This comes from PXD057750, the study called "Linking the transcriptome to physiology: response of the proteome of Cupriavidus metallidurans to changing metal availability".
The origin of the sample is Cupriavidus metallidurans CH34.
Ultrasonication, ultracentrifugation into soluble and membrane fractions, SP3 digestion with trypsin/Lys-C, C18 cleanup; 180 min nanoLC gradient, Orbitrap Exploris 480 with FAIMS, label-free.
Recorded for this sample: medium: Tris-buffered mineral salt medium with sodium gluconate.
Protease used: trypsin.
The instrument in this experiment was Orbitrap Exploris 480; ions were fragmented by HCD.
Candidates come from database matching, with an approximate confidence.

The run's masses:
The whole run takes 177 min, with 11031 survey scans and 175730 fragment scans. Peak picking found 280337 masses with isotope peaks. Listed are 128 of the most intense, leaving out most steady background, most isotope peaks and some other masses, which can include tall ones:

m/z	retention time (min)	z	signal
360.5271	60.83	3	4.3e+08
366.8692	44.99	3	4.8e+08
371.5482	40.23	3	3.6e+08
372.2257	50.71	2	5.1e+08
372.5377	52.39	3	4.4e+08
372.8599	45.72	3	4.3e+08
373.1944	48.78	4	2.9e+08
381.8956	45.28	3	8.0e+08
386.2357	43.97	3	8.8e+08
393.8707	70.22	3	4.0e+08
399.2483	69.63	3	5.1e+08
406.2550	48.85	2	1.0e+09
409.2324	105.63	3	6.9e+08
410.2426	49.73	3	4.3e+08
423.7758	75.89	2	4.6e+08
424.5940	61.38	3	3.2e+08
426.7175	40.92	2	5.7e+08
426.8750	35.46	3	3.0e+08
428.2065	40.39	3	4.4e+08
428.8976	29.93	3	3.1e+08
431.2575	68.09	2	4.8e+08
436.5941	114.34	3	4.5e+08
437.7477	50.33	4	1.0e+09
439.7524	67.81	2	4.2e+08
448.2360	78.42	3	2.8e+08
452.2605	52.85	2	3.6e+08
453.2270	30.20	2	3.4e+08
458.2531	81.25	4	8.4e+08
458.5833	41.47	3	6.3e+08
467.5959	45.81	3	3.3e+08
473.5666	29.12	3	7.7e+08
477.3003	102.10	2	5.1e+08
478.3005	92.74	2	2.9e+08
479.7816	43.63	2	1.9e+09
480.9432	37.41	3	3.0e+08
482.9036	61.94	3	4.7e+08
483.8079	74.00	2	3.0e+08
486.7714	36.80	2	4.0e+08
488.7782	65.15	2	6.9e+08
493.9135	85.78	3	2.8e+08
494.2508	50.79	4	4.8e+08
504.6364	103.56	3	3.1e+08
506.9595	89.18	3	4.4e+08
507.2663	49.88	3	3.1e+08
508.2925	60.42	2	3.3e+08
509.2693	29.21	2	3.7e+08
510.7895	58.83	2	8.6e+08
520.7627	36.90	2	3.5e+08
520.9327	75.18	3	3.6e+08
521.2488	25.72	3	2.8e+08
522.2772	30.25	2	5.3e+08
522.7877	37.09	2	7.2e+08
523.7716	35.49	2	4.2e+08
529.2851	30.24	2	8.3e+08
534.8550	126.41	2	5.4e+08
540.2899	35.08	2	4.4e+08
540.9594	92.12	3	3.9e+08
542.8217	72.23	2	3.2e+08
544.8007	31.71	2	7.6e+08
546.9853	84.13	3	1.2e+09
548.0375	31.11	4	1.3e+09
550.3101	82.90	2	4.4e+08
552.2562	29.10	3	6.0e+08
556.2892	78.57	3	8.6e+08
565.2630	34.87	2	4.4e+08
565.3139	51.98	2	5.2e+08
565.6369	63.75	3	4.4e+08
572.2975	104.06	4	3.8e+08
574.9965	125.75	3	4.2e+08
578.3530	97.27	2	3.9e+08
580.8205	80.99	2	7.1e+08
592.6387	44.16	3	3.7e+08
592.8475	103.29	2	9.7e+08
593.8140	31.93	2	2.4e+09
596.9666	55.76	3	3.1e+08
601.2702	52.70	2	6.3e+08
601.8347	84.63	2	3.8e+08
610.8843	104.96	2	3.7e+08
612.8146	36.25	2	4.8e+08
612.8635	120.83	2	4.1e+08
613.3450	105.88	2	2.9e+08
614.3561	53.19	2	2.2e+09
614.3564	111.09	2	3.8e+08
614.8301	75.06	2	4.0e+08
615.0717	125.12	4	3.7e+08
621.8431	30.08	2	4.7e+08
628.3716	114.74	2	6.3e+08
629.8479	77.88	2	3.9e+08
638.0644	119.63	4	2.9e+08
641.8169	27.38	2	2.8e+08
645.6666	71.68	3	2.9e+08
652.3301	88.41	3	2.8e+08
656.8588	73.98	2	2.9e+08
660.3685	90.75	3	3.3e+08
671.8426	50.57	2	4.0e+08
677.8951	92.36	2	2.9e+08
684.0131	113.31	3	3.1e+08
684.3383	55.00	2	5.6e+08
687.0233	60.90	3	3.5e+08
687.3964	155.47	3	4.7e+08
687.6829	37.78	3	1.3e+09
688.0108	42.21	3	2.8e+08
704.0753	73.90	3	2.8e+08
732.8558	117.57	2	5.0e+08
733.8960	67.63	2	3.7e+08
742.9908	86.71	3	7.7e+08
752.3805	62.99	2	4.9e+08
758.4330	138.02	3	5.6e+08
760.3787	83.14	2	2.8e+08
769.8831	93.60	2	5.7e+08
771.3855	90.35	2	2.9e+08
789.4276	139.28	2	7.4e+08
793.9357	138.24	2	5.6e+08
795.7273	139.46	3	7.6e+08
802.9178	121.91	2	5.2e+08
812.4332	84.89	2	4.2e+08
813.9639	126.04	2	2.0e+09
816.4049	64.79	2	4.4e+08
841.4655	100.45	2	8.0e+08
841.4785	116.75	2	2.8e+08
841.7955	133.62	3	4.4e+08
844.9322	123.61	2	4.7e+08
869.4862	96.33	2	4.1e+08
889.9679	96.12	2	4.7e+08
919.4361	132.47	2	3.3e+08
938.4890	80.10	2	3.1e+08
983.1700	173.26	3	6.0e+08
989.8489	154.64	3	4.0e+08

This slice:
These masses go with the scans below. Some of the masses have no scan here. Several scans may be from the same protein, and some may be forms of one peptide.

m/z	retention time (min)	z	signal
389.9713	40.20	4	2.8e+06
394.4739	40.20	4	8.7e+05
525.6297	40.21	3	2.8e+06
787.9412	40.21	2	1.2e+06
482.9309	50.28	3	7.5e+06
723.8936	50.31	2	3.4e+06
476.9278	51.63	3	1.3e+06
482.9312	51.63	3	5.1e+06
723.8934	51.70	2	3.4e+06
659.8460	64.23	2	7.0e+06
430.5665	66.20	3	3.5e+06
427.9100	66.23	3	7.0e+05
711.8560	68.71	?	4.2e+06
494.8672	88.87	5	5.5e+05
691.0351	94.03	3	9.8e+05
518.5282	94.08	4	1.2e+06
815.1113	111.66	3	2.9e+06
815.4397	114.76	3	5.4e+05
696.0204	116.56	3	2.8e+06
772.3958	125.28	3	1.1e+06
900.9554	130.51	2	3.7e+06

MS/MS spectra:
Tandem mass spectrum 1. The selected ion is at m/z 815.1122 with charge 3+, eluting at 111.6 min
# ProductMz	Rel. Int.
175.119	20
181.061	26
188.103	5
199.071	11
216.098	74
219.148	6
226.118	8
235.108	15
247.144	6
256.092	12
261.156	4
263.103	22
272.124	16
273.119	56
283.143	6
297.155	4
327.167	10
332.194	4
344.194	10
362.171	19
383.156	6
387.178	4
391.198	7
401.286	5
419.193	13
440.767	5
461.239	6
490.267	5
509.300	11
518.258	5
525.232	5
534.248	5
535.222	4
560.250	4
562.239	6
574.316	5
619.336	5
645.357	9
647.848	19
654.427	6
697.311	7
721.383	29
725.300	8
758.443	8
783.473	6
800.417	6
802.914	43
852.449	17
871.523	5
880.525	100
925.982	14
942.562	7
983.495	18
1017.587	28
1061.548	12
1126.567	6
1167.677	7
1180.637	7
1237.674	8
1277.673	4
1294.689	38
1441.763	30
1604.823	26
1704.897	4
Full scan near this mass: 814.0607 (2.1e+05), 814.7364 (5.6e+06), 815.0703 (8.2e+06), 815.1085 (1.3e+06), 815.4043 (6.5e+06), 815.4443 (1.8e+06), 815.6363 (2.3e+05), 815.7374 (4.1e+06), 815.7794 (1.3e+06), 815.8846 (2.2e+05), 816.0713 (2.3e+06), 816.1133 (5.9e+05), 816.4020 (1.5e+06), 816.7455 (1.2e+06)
Peaks accounted for:
  332.194 y3
  461.239 y4
  574.316 y5
  645.357 y6
  758.443 y7
  871.523 y8
  942.562 y9
  1167.677 y11
  1237.674 y12-NH3
  619.336 y12-NH3++
Peptide call: IKNATVVSFDNSPQALLALEQGK (0.90)
Source protein: Amino-acid-binding periplasmic abc transporter protein (Rmet_0690, Q1LQK0)

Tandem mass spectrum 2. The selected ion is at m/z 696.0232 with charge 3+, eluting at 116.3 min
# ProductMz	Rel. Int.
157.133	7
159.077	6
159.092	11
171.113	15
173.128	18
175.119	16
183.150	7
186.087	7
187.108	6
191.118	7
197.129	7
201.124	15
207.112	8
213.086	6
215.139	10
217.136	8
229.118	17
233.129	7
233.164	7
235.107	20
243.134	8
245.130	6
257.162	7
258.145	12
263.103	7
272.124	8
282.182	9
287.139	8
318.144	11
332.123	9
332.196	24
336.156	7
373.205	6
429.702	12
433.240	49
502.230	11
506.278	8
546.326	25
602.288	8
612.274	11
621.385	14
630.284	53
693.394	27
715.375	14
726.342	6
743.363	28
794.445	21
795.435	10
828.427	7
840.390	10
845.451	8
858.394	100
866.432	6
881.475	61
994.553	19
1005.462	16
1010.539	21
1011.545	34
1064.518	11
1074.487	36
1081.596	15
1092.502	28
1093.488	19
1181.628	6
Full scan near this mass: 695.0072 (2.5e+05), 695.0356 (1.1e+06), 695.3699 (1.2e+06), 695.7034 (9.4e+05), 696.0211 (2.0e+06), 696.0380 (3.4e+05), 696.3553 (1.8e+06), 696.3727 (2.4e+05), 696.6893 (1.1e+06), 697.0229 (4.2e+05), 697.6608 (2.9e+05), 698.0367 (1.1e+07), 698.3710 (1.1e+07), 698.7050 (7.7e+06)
Peaks accounted for:
  332.196 y3
  433.240 y4
  546.326 y5
  693.394 y6
  794.445 y7
  881.475 y8
  994.553 y9
  1081.596 y10
  502.230 b4
  630.284 b5
  743.363 b6
  858.394 b7
  429.702 b7++
  1005.462 b8
  1092.502 b9
  257.162 y2-H2O
  258.145 y2-NH3
  612.274 b5-H2O
  726.342 b6-NH3
  840.390 b7-H2O
  1074.487 b9-H2O
  602.288 a5
  715.375 a6
  159.077 int(TG)
  173.128 int(SL-CO)
  186.087 int(GQ)
  197.129 int(IT-H2O)
  201.124 int(SL)
  207.112 int(FS-CO)
  215.139 int(IT)
  229.118 int(ID)
  235.107 int(FS)
  263.103 int(DF)
  318.144 int(STF-H2O)
  336.156 int(STF)
Peptide call: ERESQIDFSLSTFITGQK (0.99)
Source protein: Amino-acid-binding periplasmic abc transporter protein (Rmet_0690, Q1LQK0)

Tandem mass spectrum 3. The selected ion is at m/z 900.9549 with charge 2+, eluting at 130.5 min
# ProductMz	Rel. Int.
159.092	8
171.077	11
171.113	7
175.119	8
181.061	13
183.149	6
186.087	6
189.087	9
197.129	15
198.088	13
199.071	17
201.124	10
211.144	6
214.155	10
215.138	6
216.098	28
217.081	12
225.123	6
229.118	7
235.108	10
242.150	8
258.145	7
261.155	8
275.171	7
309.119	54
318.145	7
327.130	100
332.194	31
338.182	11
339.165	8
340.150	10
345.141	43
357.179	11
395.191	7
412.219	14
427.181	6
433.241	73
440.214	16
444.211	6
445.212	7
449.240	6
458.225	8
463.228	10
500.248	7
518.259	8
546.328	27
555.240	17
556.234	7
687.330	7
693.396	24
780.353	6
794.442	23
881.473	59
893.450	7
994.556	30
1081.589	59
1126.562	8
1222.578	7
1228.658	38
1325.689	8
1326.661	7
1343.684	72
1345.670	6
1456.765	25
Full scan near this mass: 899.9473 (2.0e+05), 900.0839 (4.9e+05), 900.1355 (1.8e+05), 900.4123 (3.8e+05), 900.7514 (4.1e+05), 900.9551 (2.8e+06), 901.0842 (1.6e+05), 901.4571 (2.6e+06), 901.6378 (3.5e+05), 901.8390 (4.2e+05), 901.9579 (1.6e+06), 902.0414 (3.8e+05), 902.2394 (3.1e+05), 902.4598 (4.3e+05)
Against scan 2, this peptide measures about 285.15 Da lighter. The peaks in common include that scan's y3, y4, y5, y6, y7, y8, y9 and y10. Moved by the same mass: that scan's b4 to 217.081 (b2 here), b5 to 345.141 (b3 here).
Peaks accounted for:
  275.171 y2
  332.194 y3
  433.241 y4
  546.328 y5
  693.396 y6
  794.442 y7
  881.473 y8
  994.556 y9
  1081.589 y10
  1228.658 y11
  1343.684 y12
  1456.765 y13
  217.081 b2
  345.141 b3
  458.225 b4
  258.145 y2-NH3
  1326.661 y12-NH3
  199.071 b2-H2O
  327.130 b3-H2O
  440.214 b4-H2O
  555.240 b5-H2O
  189.087 a2
  186.087 int(GQ)
  197.129 int(IT-H2O)
  198.088 int(SQ-H2O)
  201.124 int(SL)
  214.155 int(QI-CO)
  215.138 int(IT)
  216.098 int(SQ)
  229.118 int(ID)
  235.108 int(FS)
  242.150 int(QI)
  357.179 int(QID)
  444.211 int(SQID)
  449.240 int(LSTF)
Peptide call: ESQIDFSLSTFITGQK (0.99)
Source protein: Amino-acid-binding periplasmic abc transporter protein (Rmet_0690, Q1LQK0)

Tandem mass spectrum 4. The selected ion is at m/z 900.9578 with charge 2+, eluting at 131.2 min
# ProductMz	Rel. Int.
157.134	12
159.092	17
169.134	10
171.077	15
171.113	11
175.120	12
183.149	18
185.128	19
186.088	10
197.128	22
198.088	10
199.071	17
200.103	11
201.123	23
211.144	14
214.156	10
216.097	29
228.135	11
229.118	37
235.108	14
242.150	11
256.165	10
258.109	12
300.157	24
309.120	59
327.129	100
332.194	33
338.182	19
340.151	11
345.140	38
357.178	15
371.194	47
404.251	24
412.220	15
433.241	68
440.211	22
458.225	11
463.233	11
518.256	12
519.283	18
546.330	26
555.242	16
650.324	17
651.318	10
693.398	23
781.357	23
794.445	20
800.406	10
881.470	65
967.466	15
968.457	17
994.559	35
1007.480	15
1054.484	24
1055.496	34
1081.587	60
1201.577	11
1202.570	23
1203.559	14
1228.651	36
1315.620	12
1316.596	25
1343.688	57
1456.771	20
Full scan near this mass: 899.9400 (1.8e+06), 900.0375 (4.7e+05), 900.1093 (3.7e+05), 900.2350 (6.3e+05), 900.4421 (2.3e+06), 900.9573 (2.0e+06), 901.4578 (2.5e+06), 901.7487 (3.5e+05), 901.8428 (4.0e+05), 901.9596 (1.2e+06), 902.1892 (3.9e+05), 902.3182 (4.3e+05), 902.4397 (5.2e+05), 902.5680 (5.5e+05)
The same precursor as scan 3. The peaks in common include that scan's y6, y7, y8, y9, y10, y11, y12 and y13.
Peaks accounted for:
  332.194 y3
  433.241 y4
  546.330 y5
  693.398 y6
  794.445 y7
  881.470 y8
  994.559 y9
  1081.587 y10
  1228.651 y11
  1343.688 y12
  1456.771 y13
  345.140 b3
  458.225 b4
  1007.480 b9
  199.071 b2-H2O
  327.129 b3-H2O
  440.211 b4-H2O
  555.242 b5-H2O
  186.088 int(GQ)
  198.088 int(SQ-H2O)
  201.123 int(SL)
  214.156 int(QI-CO)
  216.097 int(SQ)
  229.118 int(ID)
  235.108 int(FS)
  242.150 int(QI)
  357.178 int(QID)
Peptide call: ESQIDFSLSTFITGQK (0.99)
Source protein: Amino-acid-binding periplasmic abc transporter protein (Rmet_0690, Q1LQK0)

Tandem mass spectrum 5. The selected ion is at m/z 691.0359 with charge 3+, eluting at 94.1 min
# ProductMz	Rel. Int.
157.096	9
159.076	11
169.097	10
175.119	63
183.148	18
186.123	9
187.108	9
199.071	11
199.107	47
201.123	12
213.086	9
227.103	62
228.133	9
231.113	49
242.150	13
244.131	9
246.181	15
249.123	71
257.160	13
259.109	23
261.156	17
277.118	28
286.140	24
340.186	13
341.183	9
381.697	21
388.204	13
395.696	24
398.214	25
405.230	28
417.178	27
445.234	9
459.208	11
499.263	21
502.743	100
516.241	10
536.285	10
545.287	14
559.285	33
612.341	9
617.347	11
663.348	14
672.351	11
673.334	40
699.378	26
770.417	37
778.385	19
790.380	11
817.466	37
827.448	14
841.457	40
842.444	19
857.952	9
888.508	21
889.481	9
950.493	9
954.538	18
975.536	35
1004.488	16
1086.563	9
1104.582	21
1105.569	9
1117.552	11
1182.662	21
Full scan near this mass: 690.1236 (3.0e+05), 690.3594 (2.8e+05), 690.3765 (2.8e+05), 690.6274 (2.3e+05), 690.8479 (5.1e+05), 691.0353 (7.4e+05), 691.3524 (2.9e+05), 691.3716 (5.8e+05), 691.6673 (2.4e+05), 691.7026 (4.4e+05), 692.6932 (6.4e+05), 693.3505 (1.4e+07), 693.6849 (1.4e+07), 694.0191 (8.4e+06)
Peaks accounted for:
  261.156 y2
  398.214 y3
  499.263 y4
  612.341 y5
  699.378 y6
  770.417 y7
  841.457 y8
  954.538 y9
  1182.662 y11
  227.103 b2
  340.186 b3
  790.380 b7
  395.696 b7++
  445.234 b8++
  1004.488 b9
  502.743 b9++
  1117.552 b10
  559.285 b10++
  244.131 y2-NH3
  341.183 y6-H2O++
  857.952 y16-NH3++
  199.107 a2
  159.076 int(AS)
  201.123 int(SL)
  242.150 int(LQ)
Peptide call: PELQQGHVDLLAASLTHNK (0.99)
Source protein: Amino-acid-binding periplasmic abc transporter protein (Rmet_0690, Q1LQK0)

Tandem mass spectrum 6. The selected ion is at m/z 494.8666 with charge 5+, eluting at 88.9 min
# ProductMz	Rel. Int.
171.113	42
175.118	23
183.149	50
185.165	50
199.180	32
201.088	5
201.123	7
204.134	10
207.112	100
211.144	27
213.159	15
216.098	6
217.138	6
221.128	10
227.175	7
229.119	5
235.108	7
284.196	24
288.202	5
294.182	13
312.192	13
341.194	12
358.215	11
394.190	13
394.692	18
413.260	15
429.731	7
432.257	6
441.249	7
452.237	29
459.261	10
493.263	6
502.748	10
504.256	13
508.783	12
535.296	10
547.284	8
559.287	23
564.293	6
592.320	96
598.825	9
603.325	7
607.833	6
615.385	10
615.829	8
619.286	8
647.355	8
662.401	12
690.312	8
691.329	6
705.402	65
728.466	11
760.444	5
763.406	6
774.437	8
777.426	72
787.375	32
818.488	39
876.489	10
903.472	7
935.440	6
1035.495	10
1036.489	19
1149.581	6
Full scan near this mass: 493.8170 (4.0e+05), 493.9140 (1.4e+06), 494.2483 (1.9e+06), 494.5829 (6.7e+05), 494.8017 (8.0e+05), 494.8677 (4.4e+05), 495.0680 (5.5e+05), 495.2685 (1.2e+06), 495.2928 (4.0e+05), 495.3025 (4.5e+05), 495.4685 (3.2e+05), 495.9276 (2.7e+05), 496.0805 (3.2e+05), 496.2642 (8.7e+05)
Peaks accounted for:
  175.118 y1
  432.257 y3
  547.284 y4
  493.263 y8++
  564.293 y10++
  211.144 b2
  903.472 b8
  452.237 b8++
  559.287 b10++
  615.829 b11++
  183.149 a2
  312.192 a3
Peptide call: LPELQQGHVDLLAASLTHN(deam)KER (0.85); or none of these (0.15)
Source protein: Amino-acid-binding periplasmic abc transporter protein (Rmet_0690, Q1LQK0)

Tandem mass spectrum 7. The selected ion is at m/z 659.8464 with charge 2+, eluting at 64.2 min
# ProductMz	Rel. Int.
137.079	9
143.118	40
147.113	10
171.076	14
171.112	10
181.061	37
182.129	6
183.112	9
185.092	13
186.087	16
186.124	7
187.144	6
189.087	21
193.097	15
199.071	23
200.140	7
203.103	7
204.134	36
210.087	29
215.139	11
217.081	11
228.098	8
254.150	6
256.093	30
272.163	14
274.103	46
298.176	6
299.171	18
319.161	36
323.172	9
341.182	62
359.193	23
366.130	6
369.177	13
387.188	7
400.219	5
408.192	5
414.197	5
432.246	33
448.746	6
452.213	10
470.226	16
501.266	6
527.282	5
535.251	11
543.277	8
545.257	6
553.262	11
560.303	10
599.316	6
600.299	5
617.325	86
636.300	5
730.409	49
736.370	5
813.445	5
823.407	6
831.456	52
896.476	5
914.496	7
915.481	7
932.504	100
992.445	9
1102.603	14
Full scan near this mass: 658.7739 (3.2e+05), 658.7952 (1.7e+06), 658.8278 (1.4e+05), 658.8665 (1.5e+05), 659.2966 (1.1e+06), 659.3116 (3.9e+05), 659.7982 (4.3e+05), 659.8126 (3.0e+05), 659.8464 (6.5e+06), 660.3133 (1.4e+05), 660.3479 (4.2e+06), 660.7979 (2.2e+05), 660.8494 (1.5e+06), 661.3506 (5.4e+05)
Peaks accounted for:
  147.113 y1
  204.134 y2
  319.161 y3
  432.246 y4
  560.303 y5
  617.325 y6
  730.409 y7
  831.456 y8
  932.504 y9
  1102.603 y11
  217.081 b2
  274.103 b3
  387.188 b4
  186.124 y2-H2O
  543.277 y5-NH3
  599.316 y6-H2O
  600.299 y6-NH3
  813.445 y8-H2O
  914.496 y9-H2O
  915.481 y9-NH3
  199.071 b2-H2O
  256.093 b3-H2O
  369.177 b4-H2O
  470.226 b5-H2O
  189.087 a2
  359.193 a4
  143.118 int(GI-CO)
  171.112 int(GI)
  185.092 int(TT-H2O)
  186.087 int(GQ)
  187.144 int(IT-CO)
  203.103 int(TT)
  215.139 int(IT)
  299.171 int(LGQ)
  400.219 int(TLGQ)
  414.197 int(GQLD)
Peptide call: ESGITTLGQLDGK (0.99)
Source protein: Amino-acid-binding periplasmic abc transporter protein (Rmet_0690, Q1LQK0)

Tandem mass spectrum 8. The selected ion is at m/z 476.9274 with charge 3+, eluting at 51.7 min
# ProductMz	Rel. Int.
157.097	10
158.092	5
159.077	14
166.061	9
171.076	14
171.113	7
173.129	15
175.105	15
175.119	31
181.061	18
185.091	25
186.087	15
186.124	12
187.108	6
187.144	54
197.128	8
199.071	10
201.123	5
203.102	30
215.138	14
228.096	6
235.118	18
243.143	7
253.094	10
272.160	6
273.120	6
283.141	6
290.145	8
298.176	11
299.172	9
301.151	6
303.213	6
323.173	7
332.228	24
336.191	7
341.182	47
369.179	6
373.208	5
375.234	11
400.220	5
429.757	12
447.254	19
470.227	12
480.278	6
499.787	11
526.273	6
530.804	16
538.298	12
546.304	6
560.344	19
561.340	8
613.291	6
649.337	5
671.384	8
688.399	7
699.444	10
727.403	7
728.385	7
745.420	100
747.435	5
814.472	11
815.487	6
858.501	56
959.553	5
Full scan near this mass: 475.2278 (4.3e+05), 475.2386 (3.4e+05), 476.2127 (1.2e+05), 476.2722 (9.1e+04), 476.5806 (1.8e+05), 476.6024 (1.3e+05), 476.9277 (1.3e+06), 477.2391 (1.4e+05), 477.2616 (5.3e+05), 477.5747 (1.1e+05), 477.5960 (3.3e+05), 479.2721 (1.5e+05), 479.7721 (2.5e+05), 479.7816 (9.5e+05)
Peaks accounted for:
  332.228 y3
  447.254 y4
  560.344 y5
  688.399 y6
  745.420 y7
  373.208 y7++
  858.501 y8
  429.757 y8++
  959.553 y9
  480.278 y9++
  530.804 y10++
  199.071 b2
  369.179 b4
  470.227 b5
  272.160 y5-NH3++
  671.384 y6-NH3
  336.191 y6-NH3++
  727.403 y7-H2O
  728.385 y7-NH3
  181.061 b2-H2O
  171.076 a2
  228.096 a3
  341.182 a4
  158.092 int(GQ-CO)
  171.113 int(GI)
  185.091 int(TT-H2O)
  186.087 int(GQ)
  186.124 int(GK)
  187.144 int(IT-CO)
  197.128 int(IT-H2O)
  203.102 int(TT)
  215.138 int(IT)
  299.172 int(LGQ)
  301.151 int(DGK)
  400.220 int(TLGQ)
Peptide call: (pyro)-ESGITTLGQLDGKK (0.75); or none of these (0.25)
Source protein: Amino-acid-binding periplasmic abc transporter protein (Rmet_0690, Q1LQK0), if the peptide is right

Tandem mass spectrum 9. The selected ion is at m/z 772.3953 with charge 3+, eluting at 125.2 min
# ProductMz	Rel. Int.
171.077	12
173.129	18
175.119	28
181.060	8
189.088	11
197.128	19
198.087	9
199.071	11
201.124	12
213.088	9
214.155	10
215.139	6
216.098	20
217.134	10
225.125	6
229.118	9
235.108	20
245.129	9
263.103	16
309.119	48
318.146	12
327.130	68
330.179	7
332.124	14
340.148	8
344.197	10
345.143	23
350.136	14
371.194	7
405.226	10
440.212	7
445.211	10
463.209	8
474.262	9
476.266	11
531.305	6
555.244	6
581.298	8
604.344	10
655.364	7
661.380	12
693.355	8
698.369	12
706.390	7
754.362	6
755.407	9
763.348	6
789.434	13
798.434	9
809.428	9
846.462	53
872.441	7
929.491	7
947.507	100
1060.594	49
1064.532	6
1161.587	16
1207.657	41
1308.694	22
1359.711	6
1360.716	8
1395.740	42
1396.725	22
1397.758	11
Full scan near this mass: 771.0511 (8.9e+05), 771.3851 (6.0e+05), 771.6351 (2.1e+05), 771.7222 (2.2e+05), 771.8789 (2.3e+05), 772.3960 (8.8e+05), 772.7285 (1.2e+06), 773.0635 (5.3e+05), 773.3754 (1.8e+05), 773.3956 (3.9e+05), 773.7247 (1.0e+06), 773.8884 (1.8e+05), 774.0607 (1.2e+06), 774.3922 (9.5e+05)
Relative to scan 4, this peptide measures about 514.26 Da heavier. The peaks in common include scan 4's b3. Moved by the same mass: that scan's y3 to 846.462 (y7 here), y4 to 947.507 (y8 here), y5 to 1060.594 (y9 here), y6 to 1207.657 (y10 here), y7 to 1308.694 (y11 here).
Peaks accounted for:
  175.119 y1
  405.226 y3
  476.266 y4
  661.380 y5
  789.434 y6
  846.462 y7
  947.507 y8
  474.262 y8++
  1060.594 y9
  1207.657 y10
  604.344 y10++
  1308.694 y11
  1395.740 y12
  698.369 y12++
  798.434 y14++
  929.491 y16++
  345.143 b3
  199.071 b2-H2O
  327.130 b3-H2O
  440.212 b4-H2O
  555.244 b5-H2O
  189.088 a2
  173.129 int(SL-CO)
  197.128 int(IT-H2O)
  198.087 int(SQ-H2O)
  201.124 int(SL)
  215.139 int(IT)
  216.098 int(SQ)
  229.118 int(ID)
  235.108 int(FS)
  263.103 int(DF)
  332.124 int(DFS-H2O)
  350.136 int(DFS)
Peptide call: ESQIDFSLSTFITGQK(cam)AMVR (0.90)
Source protein: Amino-acid-binding periplasmic abc transporter protein (Rmet_0690, Q1LQK0)

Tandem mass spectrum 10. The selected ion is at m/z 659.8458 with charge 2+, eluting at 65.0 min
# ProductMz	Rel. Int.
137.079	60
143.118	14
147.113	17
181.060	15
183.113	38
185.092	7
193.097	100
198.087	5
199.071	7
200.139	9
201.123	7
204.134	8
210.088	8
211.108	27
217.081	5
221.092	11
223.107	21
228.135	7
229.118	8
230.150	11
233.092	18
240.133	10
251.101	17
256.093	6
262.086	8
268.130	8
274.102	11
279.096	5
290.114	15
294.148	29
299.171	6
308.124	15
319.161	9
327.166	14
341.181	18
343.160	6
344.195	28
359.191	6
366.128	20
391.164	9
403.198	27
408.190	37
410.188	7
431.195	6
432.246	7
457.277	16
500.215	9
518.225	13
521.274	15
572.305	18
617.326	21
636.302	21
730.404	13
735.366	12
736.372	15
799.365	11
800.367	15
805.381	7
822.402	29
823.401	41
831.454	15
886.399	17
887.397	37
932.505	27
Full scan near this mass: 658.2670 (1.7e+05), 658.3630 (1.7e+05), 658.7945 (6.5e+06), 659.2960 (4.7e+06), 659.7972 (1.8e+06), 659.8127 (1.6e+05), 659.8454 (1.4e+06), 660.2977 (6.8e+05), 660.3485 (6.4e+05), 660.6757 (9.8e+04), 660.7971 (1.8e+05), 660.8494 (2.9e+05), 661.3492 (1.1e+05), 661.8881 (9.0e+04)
Same precursor as scan 7. Recurring here: that scan's y1, y2, y3, y4, y6, y7, y8 and y9.
Peaks accounted for:
  147.113 y1
  204.134 y2
  319.161 y3
  432.246 y4
  617.326 y6
  730.404 y7
  831.454 y8
  932.505 y9
  217.081 b2
  274.102 b3
  199.071 b2-H2O
  256.093 b3-H2O
Peptide call: ESGITTLGQLDGK (0.90)
Source protein: Amino-acid-binding periplasmic abc transporter protein (Rmet_0690, Q1LQK0)

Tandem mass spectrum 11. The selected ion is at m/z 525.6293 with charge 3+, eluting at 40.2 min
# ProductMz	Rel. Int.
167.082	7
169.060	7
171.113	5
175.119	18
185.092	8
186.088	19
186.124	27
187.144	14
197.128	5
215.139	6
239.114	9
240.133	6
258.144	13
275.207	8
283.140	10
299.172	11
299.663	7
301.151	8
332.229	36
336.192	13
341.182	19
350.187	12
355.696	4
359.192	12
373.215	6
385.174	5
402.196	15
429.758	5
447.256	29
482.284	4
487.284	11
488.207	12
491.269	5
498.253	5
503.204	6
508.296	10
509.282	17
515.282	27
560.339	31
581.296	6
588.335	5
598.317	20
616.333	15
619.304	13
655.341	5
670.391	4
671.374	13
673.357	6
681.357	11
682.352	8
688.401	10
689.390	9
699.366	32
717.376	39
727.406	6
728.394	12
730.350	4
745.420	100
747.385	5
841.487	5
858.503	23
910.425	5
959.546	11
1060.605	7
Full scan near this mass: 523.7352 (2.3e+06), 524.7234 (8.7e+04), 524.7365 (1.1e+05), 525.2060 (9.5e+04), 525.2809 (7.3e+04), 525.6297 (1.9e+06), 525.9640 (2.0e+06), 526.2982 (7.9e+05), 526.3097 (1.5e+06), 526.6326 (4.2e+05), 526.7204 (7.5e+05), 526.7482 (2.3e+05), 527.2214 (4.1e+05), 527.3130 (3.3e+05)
Peaks accounted for:
  275.207 y2
  332.229 y3
  447.256 y4
  560.339 y5
  688.401 y6
  745.420 y7
  373.215 y7++
  858.503 y8
  429.758 y8++
  959.546 y9
  1060.605 y10
  258.144 b2
  402.196 b4
  515.282 b5
  616.333 b6
  717.376 b7
  359.192 b7++
  670.391 y6-H2O
  671.374 y6-NH3
  336.192 y6-NH3++
  727.406 y7-H2O
  728.394 y7-NH3
  240.133 b2-H2O
  385.174 b4-NH3
  498.253 b5-NH3
  598.317 b6-H2O
  299.663 b6-H2O++
  699.366 b7-H2O
  350.187 b7-H2O++
  487.284 a5
  588.335 a6
  171.113 int(GI)
  186.088 int(GQ)
  186.124 int(GK)
  187.144 int(IT-CO)
  197.128 int(IT-H2O)
  215.139 int(IT)
  299.172 int(LGQ)
  301.151 int(DGK)
Peptide call: KESGITTLGQLDGKK (0.99)
Source protein: Amino-acid-binding periplasmic abc transporter protein (Rmet_0690, Q1LQK0)

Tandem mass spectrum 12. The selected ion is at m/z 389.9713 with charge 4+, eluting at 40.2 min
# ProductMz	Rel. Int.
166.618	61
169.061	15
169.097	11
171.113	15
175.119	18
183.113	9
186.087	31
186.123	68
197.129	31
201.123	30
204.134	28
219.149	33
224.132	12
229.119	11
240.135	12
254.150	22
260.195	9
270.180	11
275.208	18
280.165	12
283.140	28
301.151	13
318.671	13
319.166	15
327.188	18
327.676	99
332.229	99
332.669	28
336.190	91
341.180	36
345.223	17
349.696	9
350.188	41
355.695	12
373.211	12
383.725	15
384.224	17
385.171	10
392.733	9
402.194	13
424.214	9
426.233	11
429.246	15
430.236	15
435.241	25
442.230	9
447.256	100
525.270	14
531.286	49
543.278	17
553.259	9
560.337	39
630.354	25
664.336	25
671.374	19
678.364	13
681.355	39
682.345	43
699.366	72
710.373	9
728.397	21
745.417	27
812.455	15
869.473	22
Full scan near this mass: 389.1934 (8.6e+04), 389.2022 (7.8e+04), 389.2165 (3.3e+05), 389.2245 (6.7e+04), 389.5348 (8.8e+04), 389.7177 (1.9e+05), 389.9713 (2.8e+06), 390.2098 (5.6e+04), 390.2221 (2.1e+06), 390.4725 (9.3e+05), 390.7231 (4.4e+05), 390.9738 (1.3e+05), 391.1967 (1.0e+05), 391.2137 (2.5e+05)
Peaks accounted for:
  275.208 y2
  332.229 y3
  166.618 y3++
  447.256 y4
  224.132 y4++
  560.337 y5
  745.417 y7
  373.211 y7++
  402.194 b4
  699.366 b7
  350.188 b7++
  812.455 b8
  869.473 b9
  435.241 b9++
  429.246 y4-H2O
  430.236 y4-NH3
  671.374 y6-NH3
  336.190 y6-NH3++
  728.397 y7-NH3
  240.135 b2-H2O
  385.171 b4-NH3
  681.355 b7-H2O
  682.345 b7-NH3
  341.180 b7-H2O++
  426.233 b9-H2O++
  171.113 int(GI)
  186.087 int(GQ)
  186.123 int(GK)
  197.129 int(IT(-h2o))
  201.123 int(LD-CO)
  229.119 int(LD)
  254.150 int(GIT(-h2o))
  301.151 int(DGK)
Peptide call: KESGIT(-h2o)TLGQLDGKK (0.45); or KESGITT(-h2o)LGQLDGKK (0.35); or none of these (0.20)
Source protein: Amino-acid-binding periplasmic abc transporter protein (Rmet_0690, Q1LQK0), if the peptide is right

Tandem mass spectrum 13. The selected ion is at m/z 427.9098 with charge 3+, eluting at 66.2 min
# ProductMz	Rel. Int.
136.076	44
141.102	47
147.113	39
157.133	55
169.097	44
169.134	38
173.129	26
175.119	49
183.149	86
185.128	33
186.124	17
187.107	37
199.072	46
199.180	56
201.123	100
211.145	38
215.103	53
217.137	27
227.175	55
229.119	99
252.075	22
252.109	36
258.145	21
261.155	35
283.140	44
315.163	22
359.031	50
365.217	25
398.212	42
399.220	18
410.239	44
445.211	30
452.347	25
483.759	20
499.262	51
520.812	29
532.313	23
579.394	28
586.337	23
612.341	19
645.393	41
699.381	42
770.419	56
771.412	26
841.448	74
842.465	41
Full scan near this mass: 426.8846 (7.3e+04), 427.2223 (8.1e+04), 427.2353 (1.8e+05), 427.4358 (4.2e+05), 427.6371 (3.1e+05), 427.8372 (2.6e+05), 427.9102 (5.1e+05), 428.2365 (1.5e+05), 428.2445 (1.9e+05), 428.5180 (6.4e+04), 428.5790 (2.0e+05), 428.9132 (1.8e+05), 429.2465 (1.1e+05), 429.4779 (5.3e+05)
Relative to scan 5, this peptide measures about 789.38 Da lighter. Shared peaks include that scan's y2, y3, y4, y5, y6, y7 and y8. Moved by the same mass: scan 5's b9 to 215.103 (b2 here).
Peaks accounted for:
  147.113 y1
  261.155 y2
  398.212 y3
  499.262 y4
  612.341 y5
  699.381 y6
  770.419 y7
  841.448 y8
  215.103 b2
  187.107 a2
Peptide call: VDLLAASLTHNK (0.99)
Source protein: Amino-acid-binding periplasmic abc transporter protein (Rmet_0690, Q1LQK0)

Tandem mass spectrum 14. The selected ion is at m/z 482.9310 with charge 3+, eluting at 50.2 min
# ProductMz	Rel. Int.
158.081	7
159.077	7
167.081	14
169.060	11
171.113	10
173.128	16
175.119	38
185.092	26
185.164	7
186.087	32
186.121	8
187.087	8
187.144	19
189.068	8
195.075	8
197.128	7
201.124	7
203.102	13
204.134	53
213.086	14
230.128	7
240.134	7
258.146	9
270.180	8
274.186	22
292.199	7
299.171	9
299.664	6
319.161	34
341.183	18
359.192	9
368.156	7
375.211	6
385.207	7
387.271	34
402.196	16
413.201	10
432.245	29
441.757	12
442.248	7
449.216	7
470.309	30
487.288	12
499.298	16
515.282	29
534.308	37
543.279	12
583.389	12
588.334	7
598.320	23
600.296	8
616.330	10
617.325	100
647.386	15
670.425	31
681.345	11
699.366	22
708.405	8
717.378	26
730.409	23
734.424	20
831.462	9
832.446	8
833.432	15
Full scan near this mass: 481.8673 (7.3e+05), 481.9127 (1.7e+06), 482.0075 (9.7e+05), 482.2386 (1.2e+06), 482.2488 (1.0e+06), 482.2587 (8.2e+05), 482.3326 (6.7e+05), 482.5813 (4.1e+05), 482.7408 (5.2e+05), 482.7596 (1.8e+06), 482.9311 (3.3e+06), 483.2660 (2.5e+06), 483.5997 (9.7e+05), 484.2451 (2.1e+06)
Relative to scan 7, the neutral mass is about 128.09 Da heavier. Shared peaks include scan 7's y2, y3, y4, y6, y7 and y8. Moved by the same mass: scan 7's b3 to 402.196 (b4 here), b4 to 515.282 (b5 here).
Peaks accounted for:
  204.134 y2
  319.161 y3
  432.245 y4
  617.325 y6
  730.409 y7
  831.462 y8
  258.146 b2
  402.196 b4
  515.282 b5
  616.330 b6
  717.378 b7
  359.192 b7++
  543.279 y5-NH3
  600.296 y6-NH3
  240.134 b2-H2O
  598.320 b6-H2O
  299.664 b6-H2O++
  699.366 b7-H2O
  487.288 a5
  588.334 a6
  299.171 int(LGQ)
Peptide call: KESGITTLGQLDGK (0.99)
Source protein: Amino-acid-binding periplasmic abc transporter protein (Rmet_0690, Q1LQK0)

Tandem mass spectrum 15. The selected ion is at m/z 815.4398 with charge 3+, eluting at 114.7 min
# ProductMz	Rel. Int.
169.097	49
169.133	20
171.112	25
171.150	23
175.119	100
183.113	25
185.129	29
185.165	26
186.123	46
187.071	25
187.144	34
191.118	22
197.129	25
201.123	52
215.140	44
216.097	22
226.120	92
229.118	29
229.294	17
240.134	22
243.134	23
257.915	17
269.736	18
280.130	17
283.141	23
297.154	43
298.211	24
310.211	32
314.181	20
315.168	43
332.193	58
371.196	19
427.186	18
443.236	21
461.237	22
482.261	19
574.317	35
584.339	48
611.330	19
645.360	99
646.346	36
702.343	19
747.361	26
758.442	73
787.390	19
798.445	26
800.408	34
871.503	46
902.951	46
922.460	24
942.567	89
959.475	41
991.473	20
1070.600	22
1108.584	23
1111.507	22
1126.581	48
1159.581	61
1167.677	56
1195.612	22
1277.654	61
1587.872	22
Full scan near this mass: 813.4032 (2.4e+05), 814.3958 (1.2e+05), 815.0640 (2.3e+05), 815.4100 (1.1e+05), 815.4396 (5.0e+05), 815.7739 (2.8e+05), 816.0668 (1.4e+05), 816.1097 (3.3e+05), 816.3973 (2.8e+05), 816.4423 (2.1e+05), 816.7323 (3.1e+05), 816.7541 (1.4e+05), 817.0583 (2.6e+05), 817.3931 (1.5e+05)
Peaks accounted for:
  332.193 y3
  461.237 y4
  574.317 y5
  645.360 y6
  758.442 y7
  942.567 y9
  1070.600 y10
  1167.677 y11
  584.339 y11++
  1277.654 b12
  787.390 b15++
  186.123 y2-H2O
  315.168 y3-NH3
  314.181 y6-H2O++
  297.154 int(PQA)
  298.211 int(ALL)
  371.196 int(LEQ)
Peptide call: IKNATVVSFDN(deam)SPQALLALEQGK (0.45); or IKN(deam)ATVVSFDNSPQALLALEQGK (0.40)
Source protein: Amino-acid-binding periplasmic abc transporter protein (Rmet_0690, Q1LQK0)

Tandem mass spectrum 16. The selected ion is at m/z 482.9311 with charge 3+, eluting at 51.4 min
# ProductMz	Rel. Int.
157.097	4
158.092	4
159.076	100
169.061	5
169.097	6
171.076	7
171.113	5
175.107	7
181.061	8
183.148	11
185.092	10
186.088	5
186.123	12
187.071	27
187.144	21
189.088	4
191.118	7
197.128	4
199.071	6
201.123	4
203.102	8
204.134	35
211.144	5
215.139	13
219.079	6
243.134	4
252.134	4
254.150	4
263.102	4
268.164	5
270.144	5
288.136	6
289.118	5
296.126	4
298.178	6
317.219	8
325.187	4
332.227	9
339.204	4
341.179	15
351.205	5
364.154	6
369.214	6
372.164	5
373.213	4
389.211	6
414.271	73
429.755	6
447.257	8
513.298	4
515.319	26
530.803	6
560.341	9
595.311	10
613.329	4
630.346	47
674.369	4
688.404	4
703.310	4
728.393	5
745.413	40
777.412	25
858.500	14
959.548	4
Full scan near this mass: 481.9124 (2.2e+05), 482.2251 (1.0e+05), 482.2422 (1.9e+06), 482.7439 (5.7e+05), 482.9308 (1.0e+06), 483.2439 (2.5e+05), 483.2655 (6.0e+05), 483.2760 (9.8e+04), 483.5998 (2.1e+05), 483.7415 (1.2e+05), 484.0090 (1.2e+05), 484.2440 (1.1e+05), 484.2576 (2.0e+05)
Against scan 7, the neutral mass is about 128.09 Da heavier. Moved by the same mass: that scan's y2 to 332.227 (y3 here), y3 to 447.257 (y4 here), y4 to 560.341 (y5 here), y5 to 688.404 (y6 here), y6 to 745.413 (y7 here).
Peaks accounted for:
  332.227 y3
  447.257 y4
  560.341 y5
  688.404 y6
  745.413 y7
  373.213 y7++
  858.500 y8
  429.755 y8++
  959.548 y9
  530.803 y10++
  728.393 y7-NH3
  199.071 b2-H2O
  189.088 a2
Peptide call: ESGITTLGQLDGKK (0.95)
Source protein: Amino-acid-binding periplasmic abc transporter protein (Rmet_0690, Q1LQK0)

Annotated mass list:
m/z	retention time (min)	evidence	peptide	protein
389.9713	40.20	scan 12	KESGIT(-h2o)TLGQLDGKK (only a guess)	Amino-acid-binding periplasmic abc transporter protein (Q1LQK0), if the peptide is right
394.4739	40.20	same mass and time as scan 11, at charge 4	KESGITTLGQLDGKK	Amino-acid-binding periplasmic abc transporter protein (Q1LQK0)
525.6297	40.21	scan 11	KESGITTLGQLDGKK	Amino-acid-binding periplasmic abc transporter protein (Q1LQK0)
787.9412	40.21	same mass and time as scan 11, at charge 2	KESGITTLGQLDGKK	Amino-acid-binding periplasmic abc transporter protein (Q1LQK0)
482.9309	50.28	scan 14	KESGITTLGQLDGK	Amino-acid-binding periplasmic abc transporter protein (Q1LQK0)
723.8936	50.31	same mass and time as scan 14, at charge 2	KESGITTLGQLDGK	Amino-acid-binding periplasmic abc transporter protein (Q1LQK0)
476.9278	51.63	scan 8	(pyro)-ESGITTLGQLDGKK (uncertain)	Amino-acid-binding periplasmic abc transporter protein (Q1LQK0), if the peptide is right
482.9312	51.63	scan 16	ESGITTLGQLDGKK	Amino-acid-binding periplasmic abc transporter protein (Q1LQK0)
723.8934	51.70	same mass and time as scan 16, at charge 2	ESGITTLGQLDGKK	Amino-acid-binding periplasmic abc transporter protein (Q1LQK0)
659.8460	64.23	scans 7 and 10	ESGITTLGQLDGK	Amino-acid-binding periplasmic abc transporter protein (Q1LQK0)
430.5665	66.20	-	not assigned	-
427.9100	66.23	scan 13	VDLLAASLTHNK	Amino-acid-binding periplasmic abc transporter protein (Q1LQK0)
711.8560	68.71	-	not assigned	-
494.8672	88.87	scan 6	LPELQQGHVDLLAASLTHN(deam)KER	Amino-acid-binding periplasmic abc transporter protein (Q1LQK0)
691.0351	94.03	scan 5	PELQQGHVDLLAASLTHNK	Amino-acid-binding periplasmic abc transporter protein (Q1LQK0)
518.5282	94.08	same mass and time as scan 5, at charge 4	PELQQGHVDLLAASLTHNK	Amino-acid-binding periplasmic abc transporter protein (Q1LQK0)
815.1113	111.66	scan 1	IKNATVVSFDNSPQALLALEQGK	Amino-acid-binding periplasmic abc transporter protein (Q1LQK0)
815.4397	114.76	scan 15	IKNATVVSFDN(deam)SPQALLALEQGK (uncertain)	Amino-acid-binding periplasmic abc transporter protein (Q1LQK0)
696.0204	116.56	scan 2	ERESQIDFSLSTFITGQK	Amino-acid-binding periplasmic abc transporter protein (Q1LQK0)
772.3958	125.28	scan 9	ESQIDFSLSTFITGQK(cam)AMVR	Amino-acid-binding periplasmic abc transporter protein (Q1LQK0)
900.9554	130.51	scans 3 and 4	ESQIDFSLSTFITGQK	Amino-acid-binding periplasmic abc transporter protein (Q1LQK0)

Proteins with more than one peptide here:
- Scans 1, 2, 3, 4, 5, 6, 7, 9, 10, 11, 13, 14, 15 and 16: 11 peptides of Amino-acid-binding periplasmic abc transporter protein (Rmet_0690, Q1LQK0). These scans cover residues 93-149 and 166-188 of its 282 residues. Scans 8 and 12 may belong here too.